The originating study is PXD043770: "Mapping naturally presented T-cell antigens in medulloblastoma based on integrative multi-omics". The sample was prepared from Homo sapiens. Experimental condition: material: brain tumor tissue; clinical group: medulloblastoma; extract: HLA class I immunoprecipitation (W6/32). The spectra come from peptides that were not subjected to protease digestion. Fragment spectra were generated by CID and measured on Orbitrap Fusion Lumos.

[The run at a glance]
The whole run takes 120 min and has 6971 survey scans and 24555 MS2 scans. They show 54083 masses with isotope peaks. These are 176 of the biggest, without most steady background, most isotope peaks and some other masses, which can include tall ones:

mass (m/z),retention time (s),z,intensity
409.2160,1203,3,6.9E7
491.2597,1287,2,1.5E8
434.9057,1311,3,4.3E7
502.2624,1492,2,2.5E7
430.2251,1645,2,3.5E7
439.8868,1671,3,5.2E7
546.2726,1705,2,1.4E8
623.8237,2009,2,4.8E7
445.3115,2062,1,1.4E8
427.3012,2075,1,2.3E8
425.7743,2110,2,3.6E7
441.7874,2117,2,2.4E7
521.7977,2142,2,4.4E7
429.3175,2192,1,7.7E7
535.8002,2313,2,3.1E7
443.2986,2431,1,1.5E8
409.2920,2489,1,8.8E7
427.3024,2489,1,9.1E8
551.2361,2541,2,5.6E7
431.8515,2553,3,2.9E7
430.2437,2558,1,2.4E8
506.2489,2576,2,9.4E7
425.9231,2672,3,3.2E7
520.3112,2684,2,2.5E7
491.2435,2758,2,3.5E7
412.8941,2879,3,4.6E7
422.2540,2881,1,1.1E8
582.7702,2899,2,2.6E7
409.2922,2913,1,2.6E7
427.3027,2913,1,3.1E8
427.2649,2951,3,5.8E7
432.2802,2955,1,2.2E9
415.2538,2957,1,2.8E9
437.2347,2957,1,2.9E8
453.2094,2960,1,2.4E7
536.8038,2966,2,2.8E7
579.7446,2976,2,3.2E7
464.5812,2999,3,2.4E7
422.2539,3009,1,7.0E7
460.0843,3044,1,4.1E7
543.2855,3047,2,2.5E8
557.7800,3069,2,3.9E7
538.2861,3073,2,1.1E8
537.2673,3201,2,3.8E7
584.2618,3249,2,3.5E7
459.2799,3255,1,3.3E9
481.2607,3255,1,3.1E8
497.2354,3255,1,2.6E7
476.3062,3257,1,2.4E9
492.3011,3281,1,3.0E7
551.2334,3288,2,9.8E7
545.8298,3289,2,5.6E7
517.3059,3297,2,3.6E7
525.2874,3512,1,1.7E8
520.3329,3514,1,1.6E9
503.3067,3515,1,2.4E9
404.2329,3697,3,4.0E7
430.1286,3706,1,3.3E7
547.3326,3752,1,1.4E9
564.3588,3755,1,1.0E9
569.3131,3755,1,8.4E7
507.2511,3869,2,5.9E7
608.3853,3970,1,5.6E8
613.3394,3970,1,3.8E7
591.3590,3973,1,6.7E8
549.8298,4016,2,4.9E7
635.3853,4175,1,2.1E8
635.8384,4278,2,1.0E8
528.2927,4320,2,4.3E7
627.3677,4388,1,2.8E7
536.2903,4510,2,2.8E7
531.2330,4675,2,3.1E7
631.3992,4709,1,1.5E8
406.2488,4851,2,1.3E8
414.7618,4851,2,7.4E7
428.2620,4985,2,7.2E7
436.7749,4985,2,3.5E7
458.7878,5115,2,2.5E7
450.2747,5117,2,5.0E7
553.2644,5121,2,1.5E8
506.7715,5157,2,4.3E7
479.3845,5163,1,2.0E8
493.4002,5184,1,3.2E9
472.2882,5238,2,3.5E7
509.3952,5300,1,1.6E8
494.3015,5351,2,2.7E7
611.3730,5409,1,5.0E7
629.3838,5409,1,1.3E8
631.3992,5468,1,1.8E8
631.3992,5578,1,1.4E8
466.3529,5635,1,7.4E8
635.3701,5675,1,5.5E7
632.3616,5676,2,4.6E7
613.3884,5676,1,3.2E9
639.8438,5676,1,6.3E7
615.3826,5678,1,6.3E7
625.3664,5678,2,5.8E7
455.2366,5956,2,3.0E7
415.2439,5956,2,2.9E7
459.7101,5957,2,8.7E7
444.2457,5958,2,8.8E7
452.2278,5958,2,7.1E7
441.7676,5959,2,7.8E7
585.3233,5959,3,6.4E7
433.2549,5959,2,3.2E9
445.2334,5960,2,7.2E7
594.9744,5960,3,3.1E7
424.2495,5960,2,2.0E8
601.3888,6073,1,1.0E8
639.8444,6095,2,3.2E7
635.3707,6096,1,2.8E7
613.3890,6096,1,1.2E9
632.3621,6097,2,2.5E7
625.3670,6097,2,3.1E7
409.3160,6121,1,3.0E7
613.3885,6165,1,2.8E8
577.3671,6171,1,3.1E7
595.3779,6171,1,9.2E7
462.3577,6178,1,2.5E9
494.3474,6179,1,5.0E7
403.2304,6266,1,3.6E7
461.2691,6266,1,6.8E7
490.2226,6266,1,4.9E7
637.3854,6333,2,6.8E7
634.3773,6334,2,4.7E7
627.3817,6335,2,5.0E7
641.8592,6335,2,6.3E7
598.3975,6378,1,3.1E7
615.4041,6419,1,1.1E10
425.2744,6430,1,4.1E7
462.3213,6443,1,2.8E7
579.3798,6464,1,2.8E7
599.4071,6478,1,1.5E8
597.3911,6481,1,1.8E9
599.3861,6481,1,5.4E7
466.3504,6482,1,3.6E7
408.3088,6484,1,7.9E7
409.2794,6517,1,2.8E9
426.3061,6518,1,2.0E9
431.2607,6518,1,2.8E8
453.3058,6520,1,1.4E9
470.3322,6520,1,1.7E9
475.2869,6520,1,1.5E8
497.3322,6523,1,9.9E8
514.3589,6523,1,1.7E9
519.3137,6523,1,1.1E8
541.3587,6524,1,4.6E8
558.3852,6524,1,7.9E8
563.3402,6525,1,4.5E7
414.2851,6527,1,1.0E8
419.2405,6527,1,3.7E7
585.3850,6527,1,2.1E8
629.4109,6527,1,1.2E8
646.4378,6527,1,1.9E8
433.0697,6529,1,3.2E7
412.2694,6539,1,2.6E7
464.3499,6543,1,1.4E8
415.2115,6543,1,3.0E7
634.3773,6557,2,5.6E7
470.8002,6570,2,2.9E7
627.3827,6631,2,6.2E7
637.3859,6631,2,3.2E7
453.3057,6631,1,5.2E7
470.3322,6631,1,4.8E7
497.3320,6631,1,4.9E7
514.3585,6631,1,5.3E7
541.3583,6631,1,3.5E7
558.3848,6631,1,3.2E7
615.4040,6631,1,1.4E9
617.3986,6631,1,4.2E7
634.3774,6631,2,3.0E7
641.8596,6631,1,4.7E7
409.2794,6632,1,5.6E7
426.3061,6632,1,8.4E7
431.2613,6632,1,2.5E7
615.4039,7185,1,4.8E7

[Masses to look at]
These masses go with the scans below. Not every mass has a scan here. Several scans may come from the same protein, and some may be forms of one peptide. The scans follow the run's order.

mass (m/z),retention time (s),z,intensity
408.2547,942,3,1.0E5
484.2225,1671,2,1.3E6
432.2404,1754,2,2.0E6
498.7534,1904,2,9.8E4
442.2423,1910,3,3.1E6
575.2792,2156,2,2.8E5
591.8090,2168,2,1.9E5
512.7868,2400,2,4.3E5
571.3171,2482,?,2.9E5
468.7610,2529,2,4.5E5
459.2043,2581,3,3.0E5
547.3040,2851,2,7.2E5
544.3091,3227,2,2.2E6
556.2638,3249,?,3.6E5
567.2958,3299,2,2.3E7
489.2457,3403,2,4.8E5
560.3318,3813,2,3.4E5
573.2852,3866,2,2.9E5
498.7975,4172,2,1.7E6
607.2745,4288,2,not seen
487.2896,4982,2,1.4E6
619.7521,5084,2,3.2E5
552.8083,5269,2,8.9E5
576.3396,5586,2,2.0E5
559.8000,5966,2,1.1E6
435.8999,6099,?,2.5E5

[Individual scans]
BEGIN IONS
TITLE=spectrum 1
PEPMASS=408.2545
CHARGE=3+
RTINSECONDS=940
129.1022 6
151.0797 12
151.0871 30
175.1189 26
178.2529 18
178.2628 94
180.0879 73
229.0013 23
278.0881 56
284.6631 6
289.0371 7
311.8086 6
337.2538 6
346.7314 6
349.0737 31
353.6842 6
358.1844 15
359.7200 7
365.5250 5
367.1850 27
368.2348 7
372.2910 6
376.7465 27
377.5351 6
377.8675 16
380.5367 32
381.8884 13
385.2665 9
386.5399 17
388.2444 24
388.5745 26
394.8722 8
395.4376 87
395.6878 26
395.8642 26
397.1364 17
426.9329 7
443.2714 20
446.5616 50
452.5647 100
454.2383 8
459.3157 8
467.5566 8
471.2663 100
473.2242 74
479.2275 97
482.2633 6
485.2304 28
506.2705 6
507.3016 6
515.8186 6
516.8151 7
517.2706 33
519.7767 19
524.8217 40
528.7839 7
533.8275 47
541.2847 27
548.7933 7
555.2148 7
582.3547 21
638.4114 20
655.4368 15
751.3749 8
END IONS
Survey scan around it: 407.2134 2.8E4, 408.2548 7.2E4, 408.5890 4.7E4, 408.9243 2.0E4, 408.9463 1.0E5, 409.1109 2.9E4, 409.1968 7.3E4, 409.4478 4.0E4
Assignment: RGGSLPPVKRR - 0.99
Protein: Metastasis-associated protein MTA1 (MTA1, Q13330)
What each peak is: 471.27 b_5, 533.83 y_10^2, 524.82 b_10^2, 376.75 y_6^2, 175.12 y_1, 638.41 y_5-NH3, 443.27 a_5, 655.44 y_5, 358.18 b_4, 454.24 b_5-NH3, 459.32 y_3, 368.23 y_6-NH3^2, 284.66 b_6^2, 515.82 b_10-H2O^2

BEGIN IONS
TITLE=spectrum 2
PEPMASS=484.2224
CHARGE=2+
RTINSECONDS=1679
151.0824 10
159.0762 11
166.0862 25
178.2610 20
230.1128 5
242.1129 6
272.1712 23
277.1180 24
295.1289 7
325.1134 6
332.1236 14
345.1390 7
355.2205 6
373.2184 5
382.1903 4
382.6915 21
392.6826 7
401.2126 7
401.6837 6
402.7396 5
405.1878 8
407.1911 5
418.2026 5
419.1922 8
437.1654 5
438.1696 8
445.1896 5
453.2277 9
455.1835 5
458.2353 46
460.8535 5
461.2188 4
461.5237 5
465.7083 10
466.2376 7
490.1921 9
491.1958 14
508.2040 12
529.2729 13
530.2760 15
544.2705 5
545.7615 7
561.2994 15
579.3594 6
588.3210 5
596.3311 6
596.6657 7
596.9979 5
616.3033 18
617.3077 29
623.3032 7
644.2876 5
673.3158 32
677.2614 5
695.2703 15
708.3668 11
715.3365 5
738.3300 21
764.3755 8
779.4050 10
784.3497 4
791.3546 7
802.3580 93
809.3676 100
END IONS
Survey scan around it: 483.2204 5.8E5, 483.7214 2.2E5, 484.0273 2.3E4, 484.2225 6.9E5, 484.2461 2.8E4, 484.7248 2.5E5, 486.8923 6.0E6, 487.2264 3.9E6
Assignment: SAADKAEEF - 0.99
Protein: Xaa-Pro aminopeptidase 1 (XPNPEP1, Q9NQW7)
What each peak is: 809.37 y_7, 802.36 b_8, 673.32 b_7, 166.09 y_1, 277.12 y_2-H2O, 738.33 y_6, 159.08 b_2, 405.19 y_7^2, 791.35 y_7-H2O, 295.13 y_2, 345.14 b_4, 623.30 y_5, 401.68 b_8^2, 544.27 b_6, 230.11 b_3, 784.35 b_8-H2O
Further peaks fit a co-eluting peptide: DSFSAGEPR (2+), giving 272.17 y_2, 401.21 y_3, 437.17 b_4, 458.24 y_4, 508.20 b_5, 529.27 y_5, 616.30 y_6

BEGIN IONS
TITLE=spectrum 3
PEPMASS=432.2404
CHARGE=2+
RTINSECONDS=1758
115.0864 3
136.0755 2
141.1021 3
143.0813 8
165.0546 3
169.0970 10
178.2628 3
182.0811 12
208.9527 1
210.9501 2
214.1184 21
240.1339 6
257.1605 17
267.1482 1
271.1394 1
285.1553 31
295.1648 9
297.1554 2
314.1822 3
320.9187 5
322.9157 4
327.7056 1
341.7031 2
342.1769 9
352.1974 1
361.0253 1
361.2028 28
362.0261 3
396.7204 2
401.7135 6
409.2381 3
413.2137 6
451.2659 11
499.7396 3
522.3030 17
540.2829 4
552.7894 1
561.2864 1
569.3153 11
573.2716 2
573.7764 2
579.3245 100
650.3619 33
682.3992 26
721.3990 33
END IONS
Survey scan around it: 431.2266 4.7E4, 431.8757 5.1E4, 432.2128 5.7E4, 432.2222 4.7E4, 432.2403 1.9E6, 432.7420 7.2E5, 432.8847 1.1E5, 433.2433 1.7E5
Assignment: AAAAQIRY - 0.95
Protein: Protocadherin gamma-A6 (PCDHGA6, Q9Y5G7)
What each peak is: 579.32 y_4, 721.40 y_6, 650.36 y_5, 285.16 b_4, 361.20 y_6^2, 682.40 b_7, 214.12 b_3, 257.16 a_4, 182.08 y_1, 451.27 y_3, 342.18 internal AAAQ, 143.08 b_2, 413.21 b_5, 115.09 a_2, 396.72 y_7^2, 341.70 b_7^2, 136.08 imm. Y, 271.14 internal AAQ, 267.15 b_4-H2O

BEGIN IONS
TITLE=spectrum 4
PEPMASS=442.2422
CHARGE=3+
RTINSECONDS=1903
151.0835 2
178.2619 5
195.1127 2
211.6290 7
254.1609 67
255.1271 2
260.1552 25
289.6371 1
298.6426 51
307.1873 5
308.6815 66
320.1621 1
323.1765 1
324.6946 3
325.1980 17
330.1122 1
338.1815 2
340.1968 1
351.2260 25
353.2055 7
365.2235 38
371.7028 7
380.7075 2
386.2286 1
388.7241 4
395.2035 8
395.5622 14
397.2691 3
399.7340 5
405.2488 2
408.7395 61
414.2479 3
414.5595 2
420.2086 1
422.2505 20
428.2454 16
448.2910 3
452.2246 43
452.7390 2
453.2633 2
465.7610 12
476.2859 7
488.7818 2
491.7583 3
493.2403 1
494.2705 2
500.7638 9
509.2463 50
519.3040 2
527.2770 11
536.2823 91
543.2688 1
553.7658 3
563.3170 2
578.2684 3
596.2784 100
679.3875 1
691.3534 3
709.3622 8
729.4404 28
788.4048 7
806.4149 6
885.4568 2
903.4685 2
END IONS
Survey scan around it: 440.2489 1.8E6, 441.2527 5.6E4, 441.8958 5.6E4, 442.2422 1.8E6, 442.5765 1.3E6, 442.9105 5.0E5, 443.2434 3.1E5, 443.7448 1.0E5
Assignment: RPAPPPISGGGYR - 0.98
Protein: Fibrinogen beta chain (FGB, P02675)
What each peak is: 596.28 y_6, 536.28 y_11^2, 254.16 b_2, 308.68 b_6^2, 408.74 b_8^2, 298.64 y_6^2, 509.25 y_5, 452.22 y_4, 365.22 b_7^2, 729.44 b_7, 260.16 b_5^2, 422.25 b_4, 325.20 b_3, 428.25 b_9-H2O^2, 465.76 b_10^2, 527.28 y_11-H2O^2, 500.76 y_10^2, 395.20 y_3, 709.36 y_7, 788.40 y_8-H2O, 211.63 b_4^2, 806.41 y_8, 307.19 b_3-H2O, 399.73 b_8-H2O^2, 491.76 y_10-H2O^2, 691.35 y_7-H2O, 578.27 y_6-H2O, 903.47 y_9, 195.11 internal PP, 494.27 b_11^2, 338.18 y_2, 885.46 y_9-H2O, 519.30 b_5, 405.25 internal PPPI, 255.13 y_5^2, 289.64 y_6-H2O^2

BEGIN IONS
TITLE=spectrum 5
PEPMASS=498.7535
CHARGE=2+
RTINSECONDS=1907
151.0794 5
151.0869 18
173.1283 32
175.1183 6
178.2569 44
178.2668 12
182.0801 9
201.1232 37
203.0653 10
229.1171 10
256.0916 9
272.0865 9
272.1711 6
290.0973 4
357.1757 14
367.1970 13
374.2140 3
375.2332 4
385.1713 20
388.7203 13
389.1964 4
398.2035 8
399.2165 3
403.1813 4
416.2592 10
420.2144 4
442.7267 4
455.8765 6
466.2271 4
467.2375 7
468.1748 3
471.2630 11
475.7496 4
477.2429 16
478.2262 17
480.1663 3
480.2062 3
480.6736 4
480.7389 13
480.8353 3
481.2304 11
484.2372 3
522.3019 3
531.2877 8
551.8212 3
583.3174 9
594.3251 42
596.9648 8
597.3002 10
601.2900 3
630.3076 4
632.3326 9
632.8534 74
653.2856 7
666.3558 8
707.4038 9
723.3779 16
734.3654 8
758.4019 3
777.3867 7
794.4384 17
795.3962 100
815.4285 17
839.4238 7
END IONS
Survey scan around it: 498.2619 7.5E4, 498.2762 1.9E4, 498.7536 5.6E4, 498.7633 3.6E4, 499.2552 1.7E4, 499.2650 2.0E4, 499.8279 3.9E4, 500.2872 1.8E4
Assignment: SDSLVQKGY - 0.99
Protein: DNA mismatch repair protein Msh6 (MSH6, P52701)
What each peak is: 594.33 y_5, 385.17 b_4-H2O, 794.44 y_7, 815.43 b_8, 478.23 y_4-NH3, 477.24 y_4-H2O, 367.20 y_3, 388.72 y_7-H2O^2, 203.07 b_2, 182.08 y_1, 707.40 y_6, 272.09 b_3-H2O, 403.18 b_4, 290.10 b_3, 630.31 b_6, 758.40 b_7, 484.24 b_5-H2O

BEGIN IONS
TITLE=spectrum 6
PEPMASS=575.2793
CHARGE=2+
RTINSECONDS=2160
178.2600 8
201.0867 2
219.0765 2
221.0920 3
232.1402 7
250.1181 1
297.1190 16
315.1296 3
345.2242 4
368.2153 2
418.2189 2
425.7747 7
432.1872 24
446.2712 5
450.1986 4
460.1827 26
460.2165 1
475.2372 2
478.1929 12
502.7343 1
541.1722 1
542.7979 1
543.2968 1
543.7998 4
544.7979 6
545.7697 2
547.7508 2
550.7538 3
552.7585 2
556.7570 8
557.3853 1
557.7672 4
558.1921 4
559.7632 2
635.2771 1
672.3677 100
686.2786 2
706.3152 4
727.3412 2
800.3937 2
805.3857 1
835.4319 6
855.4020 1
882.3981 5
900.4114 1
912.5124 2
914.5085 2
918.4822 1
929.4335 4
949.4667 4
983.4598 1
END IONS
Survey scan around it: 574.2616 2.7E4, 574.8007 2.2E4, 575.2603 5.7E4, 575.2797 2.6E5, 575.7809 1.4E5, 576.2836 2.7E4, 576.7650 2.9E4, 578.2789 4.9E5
Assignment: EANYPETLGR - 0.99
Protein: SEC14-like protein 1 (SEC14L1, Q92503)
What each peak is: 672.37 y_6, 460.18 b_4-H2O, 297.12 b_3-H2O, 478.19 b_4, 232.14 y_2, 835.43 y_7, 446.27 y_4, 949.47 y_8, 450.20 a_4, 345.22 y_3, 315.13 b_3, 418.22 y_7^2, 475.24 y_8^2, 686.28 b_6-H2O, 201.09 b_2, 900.41 b_8-H2O

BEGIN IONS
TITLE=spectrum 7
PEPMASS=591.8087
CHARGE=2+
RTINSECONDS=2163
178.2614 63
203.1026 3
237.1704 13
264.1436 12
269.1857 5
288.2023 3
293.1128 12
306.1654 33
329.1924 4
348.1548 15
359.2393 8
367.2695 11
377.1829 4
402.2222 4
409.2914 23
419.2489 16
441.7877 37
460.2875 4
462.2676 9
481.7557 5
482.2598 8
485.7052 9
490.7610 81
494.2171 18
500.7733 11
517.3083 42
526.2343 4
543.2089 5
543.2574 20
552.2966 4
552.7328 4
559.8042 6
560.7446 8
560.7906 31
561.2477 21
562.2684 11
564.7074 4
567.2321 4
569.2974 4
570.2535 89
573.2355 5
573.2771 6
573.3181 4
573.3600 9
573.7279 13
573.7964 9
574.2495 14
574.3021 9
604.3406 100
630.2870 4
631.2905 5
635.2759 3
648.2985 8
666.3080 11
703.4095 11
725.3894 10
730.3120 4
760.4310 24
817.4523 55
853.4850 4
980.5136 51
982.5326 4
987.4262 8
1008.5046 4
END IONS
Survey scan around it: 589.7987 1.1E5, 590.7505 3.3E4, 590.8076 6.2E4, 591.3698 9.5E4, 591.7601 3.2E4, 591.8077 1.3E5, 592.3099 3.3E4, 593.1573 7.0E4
Assignment: TTYGGVSGTAIR - 0.99
Protein: Dihydropyrimidine dehydrogenase [NADP(+)] (DPYD, Q12882)
What each peak is: 604.34 y_6, 490.76 y_10^2, 817.45 y_9, 980.51 y_10, 517.31 y_5, 760.43 y_8, 348.15 b_3-H2O, 703.41 y_7, 666.31 b_7, 359.24 y_3, 648.30 b_7-H2O, 481.76 y_10-H2O^2, 377.18 internal YGGV, 1008.50 b_11, 460.29 y_4, 288.20 y_2, 203.10 b_2

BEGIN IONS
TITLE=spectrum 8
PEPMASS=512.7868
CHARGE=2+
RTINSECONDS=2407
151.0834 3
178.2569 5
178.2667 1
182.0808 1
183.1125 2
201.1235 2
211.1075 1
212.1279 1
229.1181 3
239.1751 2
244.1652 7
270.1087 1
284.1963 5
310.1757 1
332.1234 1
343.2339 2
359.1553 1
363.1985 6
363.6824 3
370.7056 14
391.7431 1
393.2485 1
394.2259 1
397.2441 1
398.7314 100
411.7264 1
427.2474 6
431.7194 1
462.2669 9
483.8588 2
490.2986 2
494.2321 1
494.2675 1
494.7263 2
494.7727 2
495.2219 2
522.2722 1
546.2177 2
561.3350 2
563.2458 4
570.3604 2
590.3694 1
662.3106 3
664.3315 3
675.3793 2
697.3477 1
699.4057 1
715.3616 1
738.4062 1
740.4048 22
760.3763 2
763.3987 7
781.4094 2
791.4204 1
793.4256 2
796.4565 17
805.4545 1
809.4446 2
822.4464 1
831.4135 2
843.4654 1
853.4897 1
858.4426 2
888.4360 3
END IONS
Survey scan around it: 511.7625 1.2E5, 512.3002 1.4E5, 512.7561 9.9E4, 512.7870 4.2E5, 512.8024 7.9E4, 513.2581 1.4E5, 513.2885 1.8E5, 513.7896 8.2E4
Assignment: EVPEGGLVPK - 0.95
Protein: SEC14-like protein 1 (SEC14L1, Q92503)
What each peak is: 398.73 y_8^2, 796.46 y_8, 244.17 y_2, 763.40 b_8-H2O, 229.12 b_2, 664.33 b_7-H2O, 570.36 y_6, 343.23 y_3, 201.12 a_2, 781.41 b_8, 211.11 b_2-H2O, 699.41 y_7
Further peaks fit a co-eluting peptide: DSFNVVSTR (2+), giving 363.20 y_3, 462.27 y_4, 561.34 y_5, 563.25 b_5, 662.31 b_6, 675.38 y_6, 822.45 y_7

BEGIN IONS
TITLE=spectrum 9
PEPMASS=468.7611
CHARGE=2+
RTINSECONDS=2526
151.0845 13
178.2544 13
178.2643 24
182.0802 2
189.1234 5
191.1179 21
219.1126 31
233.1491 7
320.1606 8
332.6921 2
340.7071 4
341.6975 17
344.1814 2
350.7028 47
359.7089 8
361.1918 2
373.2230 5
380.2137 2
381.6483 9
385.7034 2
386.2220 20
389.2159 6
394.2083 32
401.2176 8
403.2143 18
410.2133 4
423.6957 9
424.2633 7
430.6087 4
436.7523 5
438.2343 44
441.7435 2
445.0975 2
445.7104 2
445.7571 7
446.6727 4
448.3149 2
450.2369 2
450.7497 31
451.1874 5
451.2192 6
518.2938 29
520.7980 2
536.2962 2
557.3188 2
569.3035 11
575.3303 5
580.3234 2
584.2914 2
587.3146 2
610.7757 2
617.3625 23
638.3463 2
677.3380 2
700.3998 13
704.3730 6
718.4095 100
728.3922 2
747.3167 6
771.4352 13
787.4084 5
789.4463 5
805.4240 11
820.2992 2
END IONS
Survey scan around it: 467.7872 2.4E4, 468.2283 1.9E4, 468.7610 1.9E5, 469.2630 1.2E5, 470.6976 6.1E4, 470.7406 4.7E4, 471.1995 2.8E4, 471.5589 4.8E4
Assignment: FATVRETL - 0.99
Protein: PH-interacting protein (PHIP, Q8WWQ0)
What each peak is: 718.41 y_6, 350.70 y_6-H2O^2, 394.21 b_7-H2O^2, 219.11 b_2, 518.29 y_4, 617.36 y_5, 191.12 a_2, 386.22 y_7-H2O^2, 403.21 b_7^2, 771.44 y_7-H2O, 700.40 y_6-H2O, 805.42 b_7, 359.71 y_6^2, 320.16 b_3, 401.22 b_4-H2O, 233.15 y_2, 704.37 b_6, 787.41 b_7-H2O, 789.45 y_7, 575.33 b_5, 557.32 b_5-H2O, 344.18 y_3-H2O

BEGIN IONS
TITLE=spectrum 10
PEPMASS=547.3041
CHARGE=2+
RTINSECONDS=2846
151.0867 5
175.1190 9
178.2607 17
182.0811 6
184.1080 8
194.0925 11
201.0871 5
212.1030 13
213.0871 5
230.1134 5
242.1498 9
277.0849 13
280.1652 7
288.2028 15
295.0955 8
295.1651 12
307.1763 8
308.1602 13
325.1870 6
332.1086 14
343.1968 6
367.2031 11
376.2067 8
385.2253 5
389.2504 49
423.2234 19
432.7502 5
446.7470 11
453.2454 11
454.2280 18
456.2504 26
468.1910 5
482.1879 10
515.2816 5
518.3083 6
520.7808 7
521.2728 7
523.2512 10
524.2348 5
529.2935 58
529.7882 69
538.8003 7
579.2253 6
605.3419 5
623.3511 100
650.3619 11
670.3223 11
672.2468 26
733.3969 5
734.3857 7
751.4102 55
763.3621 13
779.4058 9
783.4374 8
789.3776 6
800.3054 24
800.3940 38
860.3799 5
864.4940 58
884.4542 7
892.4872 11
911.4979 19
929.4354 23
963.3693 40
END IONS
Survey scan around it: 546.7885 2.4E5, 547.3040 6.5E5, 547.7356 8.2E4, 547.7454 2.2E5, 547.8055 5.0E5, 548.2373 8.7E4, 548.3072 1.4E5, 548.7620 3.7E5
Assignment: QTIQSFTLR - 0.99
Protein: Neuroepithelial cell-transforming gene 1 protein (NET1, Q7Z628)
What each peak is: 623.35 y_5, 864.49 y_7, 751.41 y_6, 389.25 y_3, 454.23 b_4-NH3, 288.20 y_2, 212.10 b_2-H2O, 367.20 y_6-H2O^2, 453.25 b_4-H2O, 175.12 y_1, 376.21 y_6^2, 734.39 y_6-NH3, 343.20 b_3, 325.19 b_3-H2O, 518.31 y_4-H2O, 789.38 b_7-NH3, 432.75 y_7^2, 213.09 b_2-NH3, 230.11 b_2, 605.34 y_5-H2O, 733.40 y_6-H2O
Further peaks fit a co-eluting peptide: SEDPDQQYL (2+), giving 295.17 y_2, 332.11 b_3, 423.22 y_3, 672.25 b_6, 763.36 y_6, 800.31 b_7, 963.37 b_8

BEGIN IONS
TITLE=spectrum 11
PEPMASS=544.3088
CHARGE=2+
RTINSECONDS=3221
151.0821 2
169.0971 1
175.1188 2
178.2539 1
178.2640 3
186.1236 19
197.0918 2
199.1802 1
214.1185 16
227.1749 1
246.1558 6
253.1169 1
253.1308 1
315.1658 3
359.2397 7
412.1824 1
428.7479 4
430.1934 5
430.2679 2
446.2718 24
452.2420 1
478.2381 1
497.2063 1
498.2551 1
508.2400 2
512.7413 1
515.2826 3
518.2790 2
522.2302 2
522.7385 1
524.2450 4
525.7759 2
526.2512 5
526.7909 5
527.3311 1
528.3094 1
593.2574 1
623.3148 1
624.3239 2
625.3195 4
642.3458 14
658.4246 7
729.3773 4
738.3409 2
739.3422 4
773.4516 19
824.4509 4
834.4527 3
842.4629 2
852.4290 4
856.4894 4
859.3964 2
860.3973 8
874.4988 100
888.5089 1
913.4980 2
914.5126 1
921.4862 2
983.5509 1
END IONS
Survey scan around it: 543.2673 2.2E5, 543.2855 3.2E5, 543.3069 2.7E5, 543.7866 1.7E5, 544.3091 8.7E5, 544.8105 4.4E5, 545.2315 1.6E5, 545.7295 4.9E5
Assignment: NVTDIVSIAR - 0.99
Protein: Dihydropyrimidine dehydrogenase [NADP(+)] (DPYD, Q12882)
What each peak is: 874.50 y_8, 446.27 y_4, 773.45 y_7, 186.12 a_2, 214.12 b_2, 642.35 b_6, 359.24 y_3, 658.42 y_6, 246.16 y_2, 430.19 b_4, 526.25 b_5-NH3, 729.38 b_7, 428.75 y_8-H2O^2, 856.49 y_8-H2O, 824.45 b_8-H2O, 625.32 b_6-NH3, 315.17 b_3, 913.50 b_9, 842.46 b_8, 175.12 y_1, 197.09 b_2-NH3, 527.33 y_5-H2O, 528.31 y_5-NH3, 412.18 b_4-H2O

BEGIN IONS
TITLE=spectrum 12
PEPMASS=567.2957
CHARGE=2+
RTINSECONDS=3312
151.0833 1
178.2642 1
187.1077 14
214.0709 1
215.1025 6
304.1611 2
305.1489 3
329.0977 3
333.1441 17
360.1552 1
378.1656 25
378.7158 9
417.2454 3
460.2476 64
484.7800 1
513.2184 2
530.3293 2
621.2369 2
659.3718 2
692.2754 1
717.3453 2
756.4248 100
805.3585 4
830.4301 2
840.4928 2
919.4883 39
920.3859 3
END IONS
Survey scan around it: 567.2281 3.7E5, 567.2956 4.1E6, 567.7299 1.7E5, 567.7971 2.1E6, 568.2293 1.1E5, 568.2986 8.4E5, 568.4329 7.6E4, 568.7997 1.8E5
Assignment: DVYPEIIER - 0.99
Protein: Melanoma-associated antigen D2 (MAGED2, Q9UNF1) (or a close relative)
What each peak is: 756.42 y_6, 460.25 y_7^2, 919.49 y_7, 378.17 b_3, 187.11 a_2, 378.72 y_6^2, 215.10 b_2, 417.25 y_3, 304.16 y_2, 717.35 b_6, 659.37 y_5, 830.43 b_7, 530.33 y_4, 360.16 b_3-H2O

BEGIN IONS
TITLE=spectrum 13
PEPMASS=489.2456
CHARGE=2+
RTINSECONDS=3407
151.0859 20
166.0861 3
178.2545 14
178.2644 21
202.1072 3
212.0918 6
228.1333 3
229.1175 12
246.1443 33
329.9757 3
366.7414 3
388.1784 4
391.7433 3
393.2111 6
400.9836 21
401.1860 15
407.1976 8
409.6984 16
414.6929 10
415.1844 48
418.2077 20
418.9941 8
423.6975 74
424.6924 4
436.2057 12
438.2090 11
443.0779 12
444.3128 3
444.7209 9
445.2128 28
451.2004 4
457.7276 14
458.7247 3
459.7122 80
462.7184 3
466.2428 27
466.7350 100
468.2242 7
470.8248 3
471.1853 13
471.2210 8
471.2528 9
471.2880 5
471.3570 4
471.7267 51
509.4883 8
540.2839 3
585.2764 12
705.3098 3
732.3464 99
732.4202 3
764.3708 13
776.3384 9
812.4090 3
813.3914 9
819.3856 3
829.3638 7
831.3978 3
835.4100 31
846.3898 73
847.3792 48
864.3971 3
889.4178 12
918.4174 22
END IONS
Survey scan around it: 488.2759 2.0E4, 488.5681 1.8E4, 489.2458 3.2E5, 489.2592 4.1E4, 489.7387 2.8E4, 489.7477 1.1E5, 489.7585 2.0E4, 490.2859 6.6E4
Assignment: AAASHFFNL - 0.99
Protein: Kelch-like protein 7 (KLHL7, Q8IXQ5)
What each peak is: 732.35 b_7, 423.70 b_8^2, 846.39 b_8, 415.18 b_8-NH3^2, 246.14 y_2, 835.41 y_7, 445.21 y_8-NH3^2, 418.21 y_7^2, 409.70 y_7-NH3^2, 764.37 y_6, 585.28 b_6, 229.12 y_2-NH3, 889.42 y_8-NH3, 438.21 b_5, 414.69 b_8-H2O^2, 444.72 y_8-H2O^2, 829.36 b_8-NH3, 393.21 y_3, 228.13 y_2-H2O, 540.28 y_4

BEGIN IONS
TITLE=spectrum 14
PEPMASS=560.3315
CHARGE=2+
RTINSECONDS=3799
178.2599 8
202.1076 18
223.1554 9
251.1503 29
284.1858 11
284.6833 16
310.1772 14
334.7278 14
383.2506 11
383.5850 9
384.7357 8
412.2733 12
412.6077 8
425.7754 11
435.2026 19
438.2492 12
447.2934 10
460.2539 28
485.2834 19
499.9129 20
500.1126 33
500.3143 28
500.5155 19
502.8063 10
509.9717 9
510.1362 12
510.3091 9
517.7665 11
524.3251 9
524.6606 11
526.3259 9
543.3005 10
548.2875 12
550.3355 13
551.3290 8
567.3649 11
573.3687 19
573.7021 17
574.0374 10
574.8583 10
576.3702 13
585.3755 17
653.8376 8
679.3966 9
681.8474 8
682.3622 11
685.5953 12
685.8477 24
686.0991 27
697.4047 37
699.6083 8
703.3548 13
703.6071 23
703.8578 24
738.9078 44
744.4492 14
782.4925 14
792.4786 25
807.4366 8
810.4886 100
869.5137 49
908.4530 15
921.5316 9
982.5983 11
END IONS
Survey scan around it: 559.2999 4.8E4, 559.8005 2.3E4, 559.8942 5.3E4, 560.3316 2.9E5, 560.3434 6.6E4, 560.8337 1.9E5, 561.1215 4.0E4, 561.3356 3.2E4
Assignment: HLTVVILYY-[-0.9840] - 0.50
Protein: Olfactory receptor 2K2 (OR2K2, Q8NGT1), if the peptide is right
What each peak is: 869.51 y_7, 251.15 b_2, 550.34 b_5, 982.60 y_8, 223.16 a_2, 551.33 precursor-H2O^2

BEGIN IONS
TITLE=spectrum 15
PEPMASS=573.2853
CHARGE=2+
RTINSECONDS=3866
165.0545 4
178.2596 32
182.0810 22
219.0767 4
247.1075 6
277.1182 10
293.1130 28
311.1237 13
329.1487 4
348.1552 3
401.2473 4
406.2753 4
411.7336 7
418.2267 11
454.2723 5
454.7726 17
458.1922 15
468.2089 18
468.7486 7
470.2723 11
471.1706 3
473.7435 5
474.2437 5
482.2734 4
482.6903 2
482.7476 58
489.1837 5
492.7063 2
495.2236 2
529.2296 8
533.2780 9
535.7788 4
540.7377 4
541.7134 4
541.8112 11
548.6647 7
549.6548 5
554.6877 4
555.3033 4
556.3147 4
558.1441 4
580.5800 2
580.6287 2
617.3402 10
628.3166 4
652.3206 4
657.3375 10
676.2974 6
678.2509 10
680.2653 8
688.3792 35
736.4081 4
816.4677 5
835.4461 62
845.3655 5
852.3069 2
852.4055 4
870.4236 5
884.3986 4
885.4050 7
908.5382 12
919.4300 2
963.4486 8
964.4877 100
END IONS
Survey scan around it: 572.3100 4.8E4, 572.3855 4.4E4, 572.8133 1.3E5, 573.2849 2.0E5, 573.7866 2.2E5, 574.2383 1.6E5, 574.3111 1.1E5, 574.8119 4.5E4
Assignment: RIAEFAFEY - 0.99
Protein: Isocitrate dehydrogenase [NAD] subunit alpha, mitochondrial (IDH3A, P50213)
What each peak is: 964.49 b_8, 835.45 b_7, 482.75 b_8^2, 688.38 b_6, 293.11 y_2-H2O, 182.08 y_1, 458.19 y_3, 311.12 y_2, 418.23 b_7^2, 470.27 b_4, 277.12 internal EF, 617.34 b_5, 529.23 y_4, 676.30 y_5, 474.24 b_8-H2O^2 13C, 473.74 b_8-H2O^2, 348.16 internal AEF, 495.22 internal EFAF

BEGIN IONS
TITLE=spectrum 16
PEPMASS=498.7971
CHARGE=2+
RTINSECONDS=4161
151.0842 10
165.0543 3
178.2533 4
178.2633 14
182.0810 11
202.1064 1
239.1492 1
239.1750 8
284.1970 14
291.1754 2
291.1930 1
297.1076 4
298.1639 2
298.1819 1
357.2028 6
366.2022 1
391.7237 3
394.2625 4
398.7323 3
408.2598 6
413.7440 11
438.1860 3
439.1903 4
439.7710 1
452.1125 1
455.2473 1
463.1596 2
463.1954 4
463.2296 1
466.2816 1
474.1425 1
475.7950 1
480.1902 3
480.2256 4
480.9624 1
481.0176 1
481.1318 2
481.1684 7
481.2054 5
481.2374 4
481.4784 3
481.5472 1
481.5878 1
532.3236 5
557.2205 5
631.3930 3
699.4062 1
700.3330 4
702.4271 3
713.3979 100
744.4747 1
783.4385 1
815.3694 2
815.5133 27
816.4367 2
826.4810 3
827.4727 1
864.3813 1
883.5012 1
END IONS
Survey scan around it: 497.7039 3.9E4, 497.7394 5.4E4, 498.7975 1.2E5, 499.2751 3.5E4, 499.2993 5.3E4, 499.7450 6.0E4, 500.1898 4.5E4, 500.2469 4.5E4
Assignment: LGIPLHLAY - 0.99
Protein: Endoglin (ENG, P17813)
What each peak is: 713.40 y_6, 815.51 b_8, 284.20 b_3, 182.08 y_1, 413.74 y_7^2, 357.20 y_6^2, 408.26 b_8^2, 532.32 internal PLHLA, 826.48 y_7, 631.39 b_6, 744.47 b_7, 883.50 y_8, 366.20 y_3

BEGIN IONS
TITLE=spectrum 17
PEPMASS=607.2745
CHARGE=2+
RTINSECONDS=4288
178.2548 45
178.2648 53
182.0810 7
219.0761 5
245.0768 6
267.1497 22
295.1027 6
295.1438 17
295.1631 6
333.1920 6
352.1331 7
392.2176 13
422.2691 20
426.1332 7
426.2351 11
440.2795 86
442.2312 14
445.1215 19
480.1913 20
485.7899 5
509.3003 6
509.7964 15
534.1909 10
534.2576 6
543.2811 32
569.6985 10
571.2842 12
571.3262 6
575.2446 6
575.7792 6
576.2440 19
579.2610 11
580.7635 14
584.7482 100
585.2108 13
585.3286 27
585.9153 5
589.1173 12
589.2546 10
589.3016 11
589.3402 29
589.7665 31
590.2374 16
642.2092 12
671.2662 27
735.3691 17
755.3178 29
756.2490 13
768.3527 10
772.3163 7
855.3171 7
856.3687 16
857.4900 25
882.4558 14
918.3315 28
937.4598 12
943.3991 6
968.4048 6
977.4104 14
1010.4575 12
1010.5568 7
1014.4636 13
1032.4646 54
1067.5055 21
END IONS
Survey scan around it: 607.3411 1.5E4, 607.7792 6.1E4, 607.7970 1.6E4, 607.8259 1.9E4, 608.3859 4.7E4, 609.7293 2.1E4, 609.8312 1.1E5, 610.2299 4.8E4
Assignment: YYGTGETFLY - 0.90
Protein: Nuclear receptor coactivator 7 (NCOA7, Q8NI08)
What each peak is: 1032.46 b_9, 543.28 y_4, 671.27 b_6, 442.23 y_3, 1014.46 b_9-H2O, 182.08 y_1, 772.32 b_7, 295.16 y_2

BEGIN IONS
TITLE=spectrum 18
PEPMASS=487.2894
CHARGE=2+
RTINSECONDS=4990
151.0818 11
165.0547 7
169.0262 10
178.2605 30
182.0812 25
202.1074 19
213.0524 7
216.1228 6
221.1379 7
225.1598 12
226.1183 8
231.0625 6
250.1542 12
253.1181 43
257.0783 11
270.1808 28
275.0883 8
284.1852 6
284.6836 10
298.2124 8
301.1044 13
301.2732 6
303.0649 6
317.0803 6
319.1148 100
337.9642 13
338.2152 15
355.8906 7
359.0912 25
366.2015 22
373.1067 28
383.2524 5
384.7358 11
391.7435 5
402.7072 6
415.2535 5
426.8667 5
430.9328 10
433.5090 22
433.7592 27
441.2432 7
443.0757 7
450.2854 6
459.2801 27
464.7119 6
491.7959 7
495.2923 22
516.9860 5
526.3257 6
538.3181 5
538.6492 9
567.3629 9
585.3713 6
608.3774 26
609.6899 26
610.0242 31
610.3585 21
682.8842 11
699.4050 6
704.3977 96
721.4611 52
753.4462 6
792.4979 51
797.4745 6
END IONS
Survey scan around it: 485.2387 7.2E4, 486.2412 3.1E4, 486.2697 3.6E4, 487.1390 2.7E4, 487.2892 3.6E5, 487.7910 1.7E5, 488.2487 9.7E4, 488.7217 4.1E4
Assignment: GVLPQLLAY - 0.99
Protein: Transmembrane 6 superfamily member 1 (TM6SF1, Q9BZW5)
What each peak is: 704.40 y_6, 721.46 b_7, 792.50 b_8, 253.12 y_2, 270.18 b_3, 608.38 b_6, 182.08 y_1, 495.29 b_5, 366.20 y_3, 298.21 internal LLA

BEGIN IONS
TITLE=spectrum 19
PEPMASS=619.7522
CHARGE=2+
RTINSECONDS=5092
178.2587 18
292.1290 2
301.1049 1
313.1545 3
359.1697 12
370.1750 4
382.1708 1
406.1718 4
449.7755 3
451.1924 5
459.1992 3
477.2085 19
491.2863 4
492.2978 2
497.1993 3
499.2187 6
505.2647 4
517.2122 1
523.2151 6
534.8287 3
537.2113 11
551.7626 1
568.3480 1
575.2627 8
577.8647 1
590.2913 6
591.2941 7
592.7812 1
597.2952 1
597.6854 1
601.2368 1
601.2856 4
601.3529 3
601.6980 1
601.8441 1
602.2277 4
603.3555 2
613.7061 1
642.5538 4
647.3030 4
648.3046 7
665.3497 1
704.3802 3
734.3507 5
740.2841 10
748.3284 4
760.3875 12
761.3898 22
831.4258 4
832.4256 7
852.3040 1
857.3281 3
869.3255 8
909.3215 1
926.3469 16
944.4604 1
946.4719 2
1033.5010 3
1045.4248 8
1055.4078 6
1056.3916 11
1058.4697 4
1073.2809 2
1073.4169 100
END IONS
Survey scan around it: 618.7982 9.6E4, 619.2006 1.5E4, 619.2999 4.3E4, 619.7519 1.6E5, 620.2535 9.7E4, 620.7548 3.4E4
Assignment: [-17.0265]-QGVNDNEEGFF - 0.99
Protein: Fibrinogen beta chain (FGB, P02675)
What each peak is: 1073.42 b_10, 926.35 b_9, 1056.39 b_10-NH3, 740.28 b_7, 1045.42 a_10, 869.33 b_8, 1055.41 b_10-H2O, 499.22 y_4, 370.18 y_3, 313.15 y_2, 497.20 b_5, 857.33 y_7, 382.17 b_4, 852.30 b_8-NH3, 909.32 b_9-NH3
Further peaks fit a co-eluting peptide: EEFQILANSW (2+), giving 292.13 y_2, 406.17 y_3, 477.21 y_4, 590.29 y_5, 647.30 b_5, 760.39 b_6, 831.43 b_7

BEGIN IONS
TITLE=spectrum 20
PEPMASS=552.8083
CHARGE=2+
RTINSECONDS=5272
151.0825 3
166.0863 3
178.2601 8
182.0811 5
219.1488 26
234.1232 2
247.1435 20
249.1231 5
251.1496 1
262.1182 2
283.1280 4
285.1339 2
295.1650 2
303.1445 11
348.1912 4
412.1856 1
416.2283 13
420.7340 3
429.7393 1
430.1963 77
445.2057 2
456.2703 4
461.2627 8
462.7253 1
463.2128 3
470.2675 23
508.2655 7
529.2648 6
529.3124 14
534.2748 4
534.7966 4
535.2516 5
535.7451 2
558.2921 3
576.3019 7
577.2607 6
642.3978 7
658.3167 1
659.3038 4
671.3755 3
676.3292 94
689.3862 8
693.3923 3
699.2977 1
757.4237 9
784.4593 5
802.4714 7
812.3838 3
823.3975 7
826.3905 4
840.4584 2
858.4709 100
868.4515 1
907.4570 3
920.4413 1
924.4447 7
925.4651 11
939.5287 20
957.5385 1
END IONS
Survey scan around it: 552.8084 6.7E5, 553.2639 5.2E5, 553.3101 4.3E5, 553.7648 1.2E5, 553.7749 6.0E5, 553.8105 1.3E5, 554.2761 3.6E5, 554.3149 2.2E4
Assignment: FVTDLLLHF - 0.99
Protein: PH-interacting protein (PHIP, Q8WWQ0)
What each peak is: 858.47 y_7, 219.15 a_2, 470.27 b_8^2, 939.53 b_8, 247.14 b_2, 529.31 y_4, 416.23 y_3, 303.14 y_2, 757.42 y_6, 461.26 b_8-H2O^2, 689.39 b_6, 802.47 b_7, 576.30 b_5, 642.40 y_5, 784.46 b_7-H2O, 348.19 b_3, 558.29 b_5-H2O, 420.73 y_7-H2O^2, 463.21 b_4, 166.09 y_1, 671.38 b_6-H2O, 445.21 b_4-H2O, 840.46 y_7-H2O, 285.13 y_2-H2O, 251.15 internal LH, 957.54 y_8, 429.74 y_7^2
Further peaks fit a co-eluting peptide: NFSDLVFTY (2+), giving 182.08 y_1, 262.12 b_2, 283.13 y_2, 430.20 y_3, 529.26 y_4, 577.26 b_5, 676.33 b_6, 823.40 b_7, 924.44 b_8

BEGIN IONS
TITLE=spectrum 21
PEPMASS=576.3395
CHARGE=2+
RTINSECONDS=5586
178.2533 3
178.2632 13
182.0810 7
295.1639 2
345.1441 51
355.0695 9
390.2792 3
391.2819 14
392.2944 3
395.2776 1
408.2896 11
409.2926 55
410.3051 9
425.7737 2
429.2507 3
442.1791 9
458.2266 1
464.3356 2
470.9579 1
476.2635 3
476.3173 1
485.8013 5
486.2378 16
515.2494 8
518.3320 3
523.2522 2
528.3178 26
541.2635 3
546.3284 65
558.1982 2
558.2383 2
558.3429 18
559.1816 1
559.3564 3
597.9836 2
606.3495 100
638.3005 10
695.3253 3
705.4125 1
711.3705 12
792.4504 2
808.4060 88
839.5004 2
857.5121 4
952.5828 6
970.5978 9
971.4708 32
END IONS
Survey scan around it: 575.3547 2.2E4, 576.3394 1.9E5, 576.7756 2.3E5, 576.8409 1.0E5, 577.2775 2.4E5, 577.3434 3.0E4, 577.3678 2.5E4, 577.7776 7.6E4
Assignment: IFVSVPTLLY - 0.99
Protein: Gap junction alpha-1 protein (GJA1, P17302)
What each peak is: 606.35 y_5, 546.33 b_5, 528.32 b_5-H2O, 970.60 b_9, 182.08 y_1, 952.58 b_9-H2O, 857.51 b_8, 429.25 b_4-H2O, 518.33 a_5, 792.45 y_7, 295.16 y_2, 839.50 b_8-H2O, 705.41 y_6
Further peaks fit a co-eluting peptide: FM[+15.9949]FPVGLYY (2+), giving 345.14 y_2, 442.18 b_3, 458.23 y_3, 515.25 y_4, 638.30 b_5, 695.33 b_6, 711.37 y_6, 808.41 b_7, 971.47 b_8

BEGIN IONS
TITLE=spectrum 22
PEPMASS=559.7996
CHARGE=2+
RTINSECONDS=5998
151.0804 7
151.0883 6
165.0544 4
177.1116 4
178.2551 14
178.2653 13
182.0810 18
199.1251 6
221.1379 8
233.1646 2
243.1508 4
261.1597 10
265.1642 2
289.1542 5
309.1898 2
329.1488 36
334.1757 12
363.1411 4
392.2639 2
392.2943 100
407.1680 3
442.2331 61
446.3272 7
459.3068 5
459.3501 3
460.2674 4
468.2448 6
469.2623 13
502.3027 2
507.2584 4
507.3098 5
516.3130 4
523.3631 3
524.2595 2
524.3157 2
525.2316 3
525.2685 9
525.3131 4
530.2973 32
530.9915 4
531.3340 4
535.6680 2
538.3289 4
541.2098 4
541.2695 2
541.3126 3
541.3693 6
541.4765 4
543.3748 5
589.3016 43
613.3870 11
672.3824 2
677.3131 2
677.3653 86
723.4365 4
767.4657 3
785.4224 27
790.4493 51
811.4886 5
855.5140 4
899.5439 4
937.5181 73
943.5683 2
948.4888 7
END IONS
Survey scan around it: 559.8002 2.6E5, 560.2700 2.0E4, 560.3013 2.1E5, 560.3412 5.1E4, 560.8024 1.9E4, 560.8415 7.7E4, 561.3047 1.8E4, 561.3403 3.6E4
Assignment: AVYPVFLFY - 0.99
Protein: Protein YIPF6 (YIPF6, Q96EC8)
What each peak is: 677.37 b_6, 937.52 b_8, 442.23 y_3, 790.45 b_7, 589.30 y_4, 329.15 y_2, 530.30 b_5, 785.42 y_6, 182.08 y_1, 334.18 b_3, 261.16 internal FL, 948.49 y_7, 507.26 internal YPVF, 233.16 internal FL-CO, 502.30 a_5

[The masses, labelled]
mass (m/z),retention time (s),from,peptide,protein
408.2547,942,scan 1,RGGSLPPVKRR,MTA1
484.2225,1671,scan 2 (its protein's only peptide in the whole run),SAADKAEEF,XPNPEP1 (rests on one peptide)
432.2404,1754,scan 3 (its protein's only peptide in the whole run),AAAAQIRY,PCDHGA6 (rests on one peptide)
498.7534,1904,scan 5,SDSLVQKGY,MSH6
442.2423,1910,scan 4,RPAPPPISGGGYR,FGB
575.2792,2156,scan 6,EANYPETLGR,SEC14L1
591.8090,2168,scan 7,TTYGGVSGTAIR,DPYD
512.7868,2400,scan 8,EVPEGGLVPK,SEC14L1
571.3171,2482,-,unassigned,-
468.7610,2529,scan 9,FATVRETL,PHIP
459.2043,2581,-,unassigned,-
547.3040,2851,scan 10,QTIQSFTLR,NET1
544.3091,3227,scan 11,NVTDIVSIAR,DPYD
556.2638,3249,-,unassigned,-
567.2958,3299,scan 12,DVYPEIIER,MAGED2 (or a close relative)
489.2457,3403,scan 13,AAASHFFNL,KLHL7
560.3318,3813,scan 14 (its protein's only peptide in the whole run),HLTVVILYY-[-0.9840] (uncertain),"OR2K2, if the peptide is right (rests on one peptide)"
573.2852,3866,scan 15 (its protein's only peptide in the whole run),RIAEFAFEY,IDH3A (rests on one peptide)
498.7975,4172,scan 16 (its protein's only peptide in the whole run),LGIPLHLAY,ENG (rests on one peptide)
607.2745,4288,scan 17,YYGTGETFLY,NCOA7
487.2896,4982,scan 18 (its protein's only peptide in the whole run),GVLPQLLAY,TM6SF1 (rests on one peptide)
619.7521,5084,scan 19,[-17.0265]-QGVNDNEEGFF,FGB
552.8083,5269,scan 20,FVTDLLLHF,PHIP
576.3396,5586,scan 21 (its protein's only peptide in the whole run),IFVSVPTLLY,GJA1 (rests on one peptide)
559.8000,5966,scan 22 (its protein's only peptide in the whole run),AVYPVFLFY,YIPF6 (rests on one peptide)
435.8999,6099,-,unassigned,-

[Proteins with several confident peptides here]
- Scans 4 and 19: 2 peptides of Fibrinogen beta chain (FGB, P02675). These scans cover residues 31-41 and 60-72 of its 491 residues.
- Scans 6 and 8: 2 peptides of SEC14-like protein 1 (SEC14L1, Q92503). These scans cover residues 422-431 and 494-503 of its 715 residues.
- Scans 7 and 11: 2 peptides of Dihydropyrimidine dehydrogenase [NADP(+)] (DPYD, Q12882). These scans cover residues 713-722 and 760-771 of its 1025 residues.
- Scans 9 and 20: 2 peptides of PH-interacting protein (PHIP, Q8WWQ0). These scans cover residues 1251-1259 and 1363-1370 of its 1821 residues.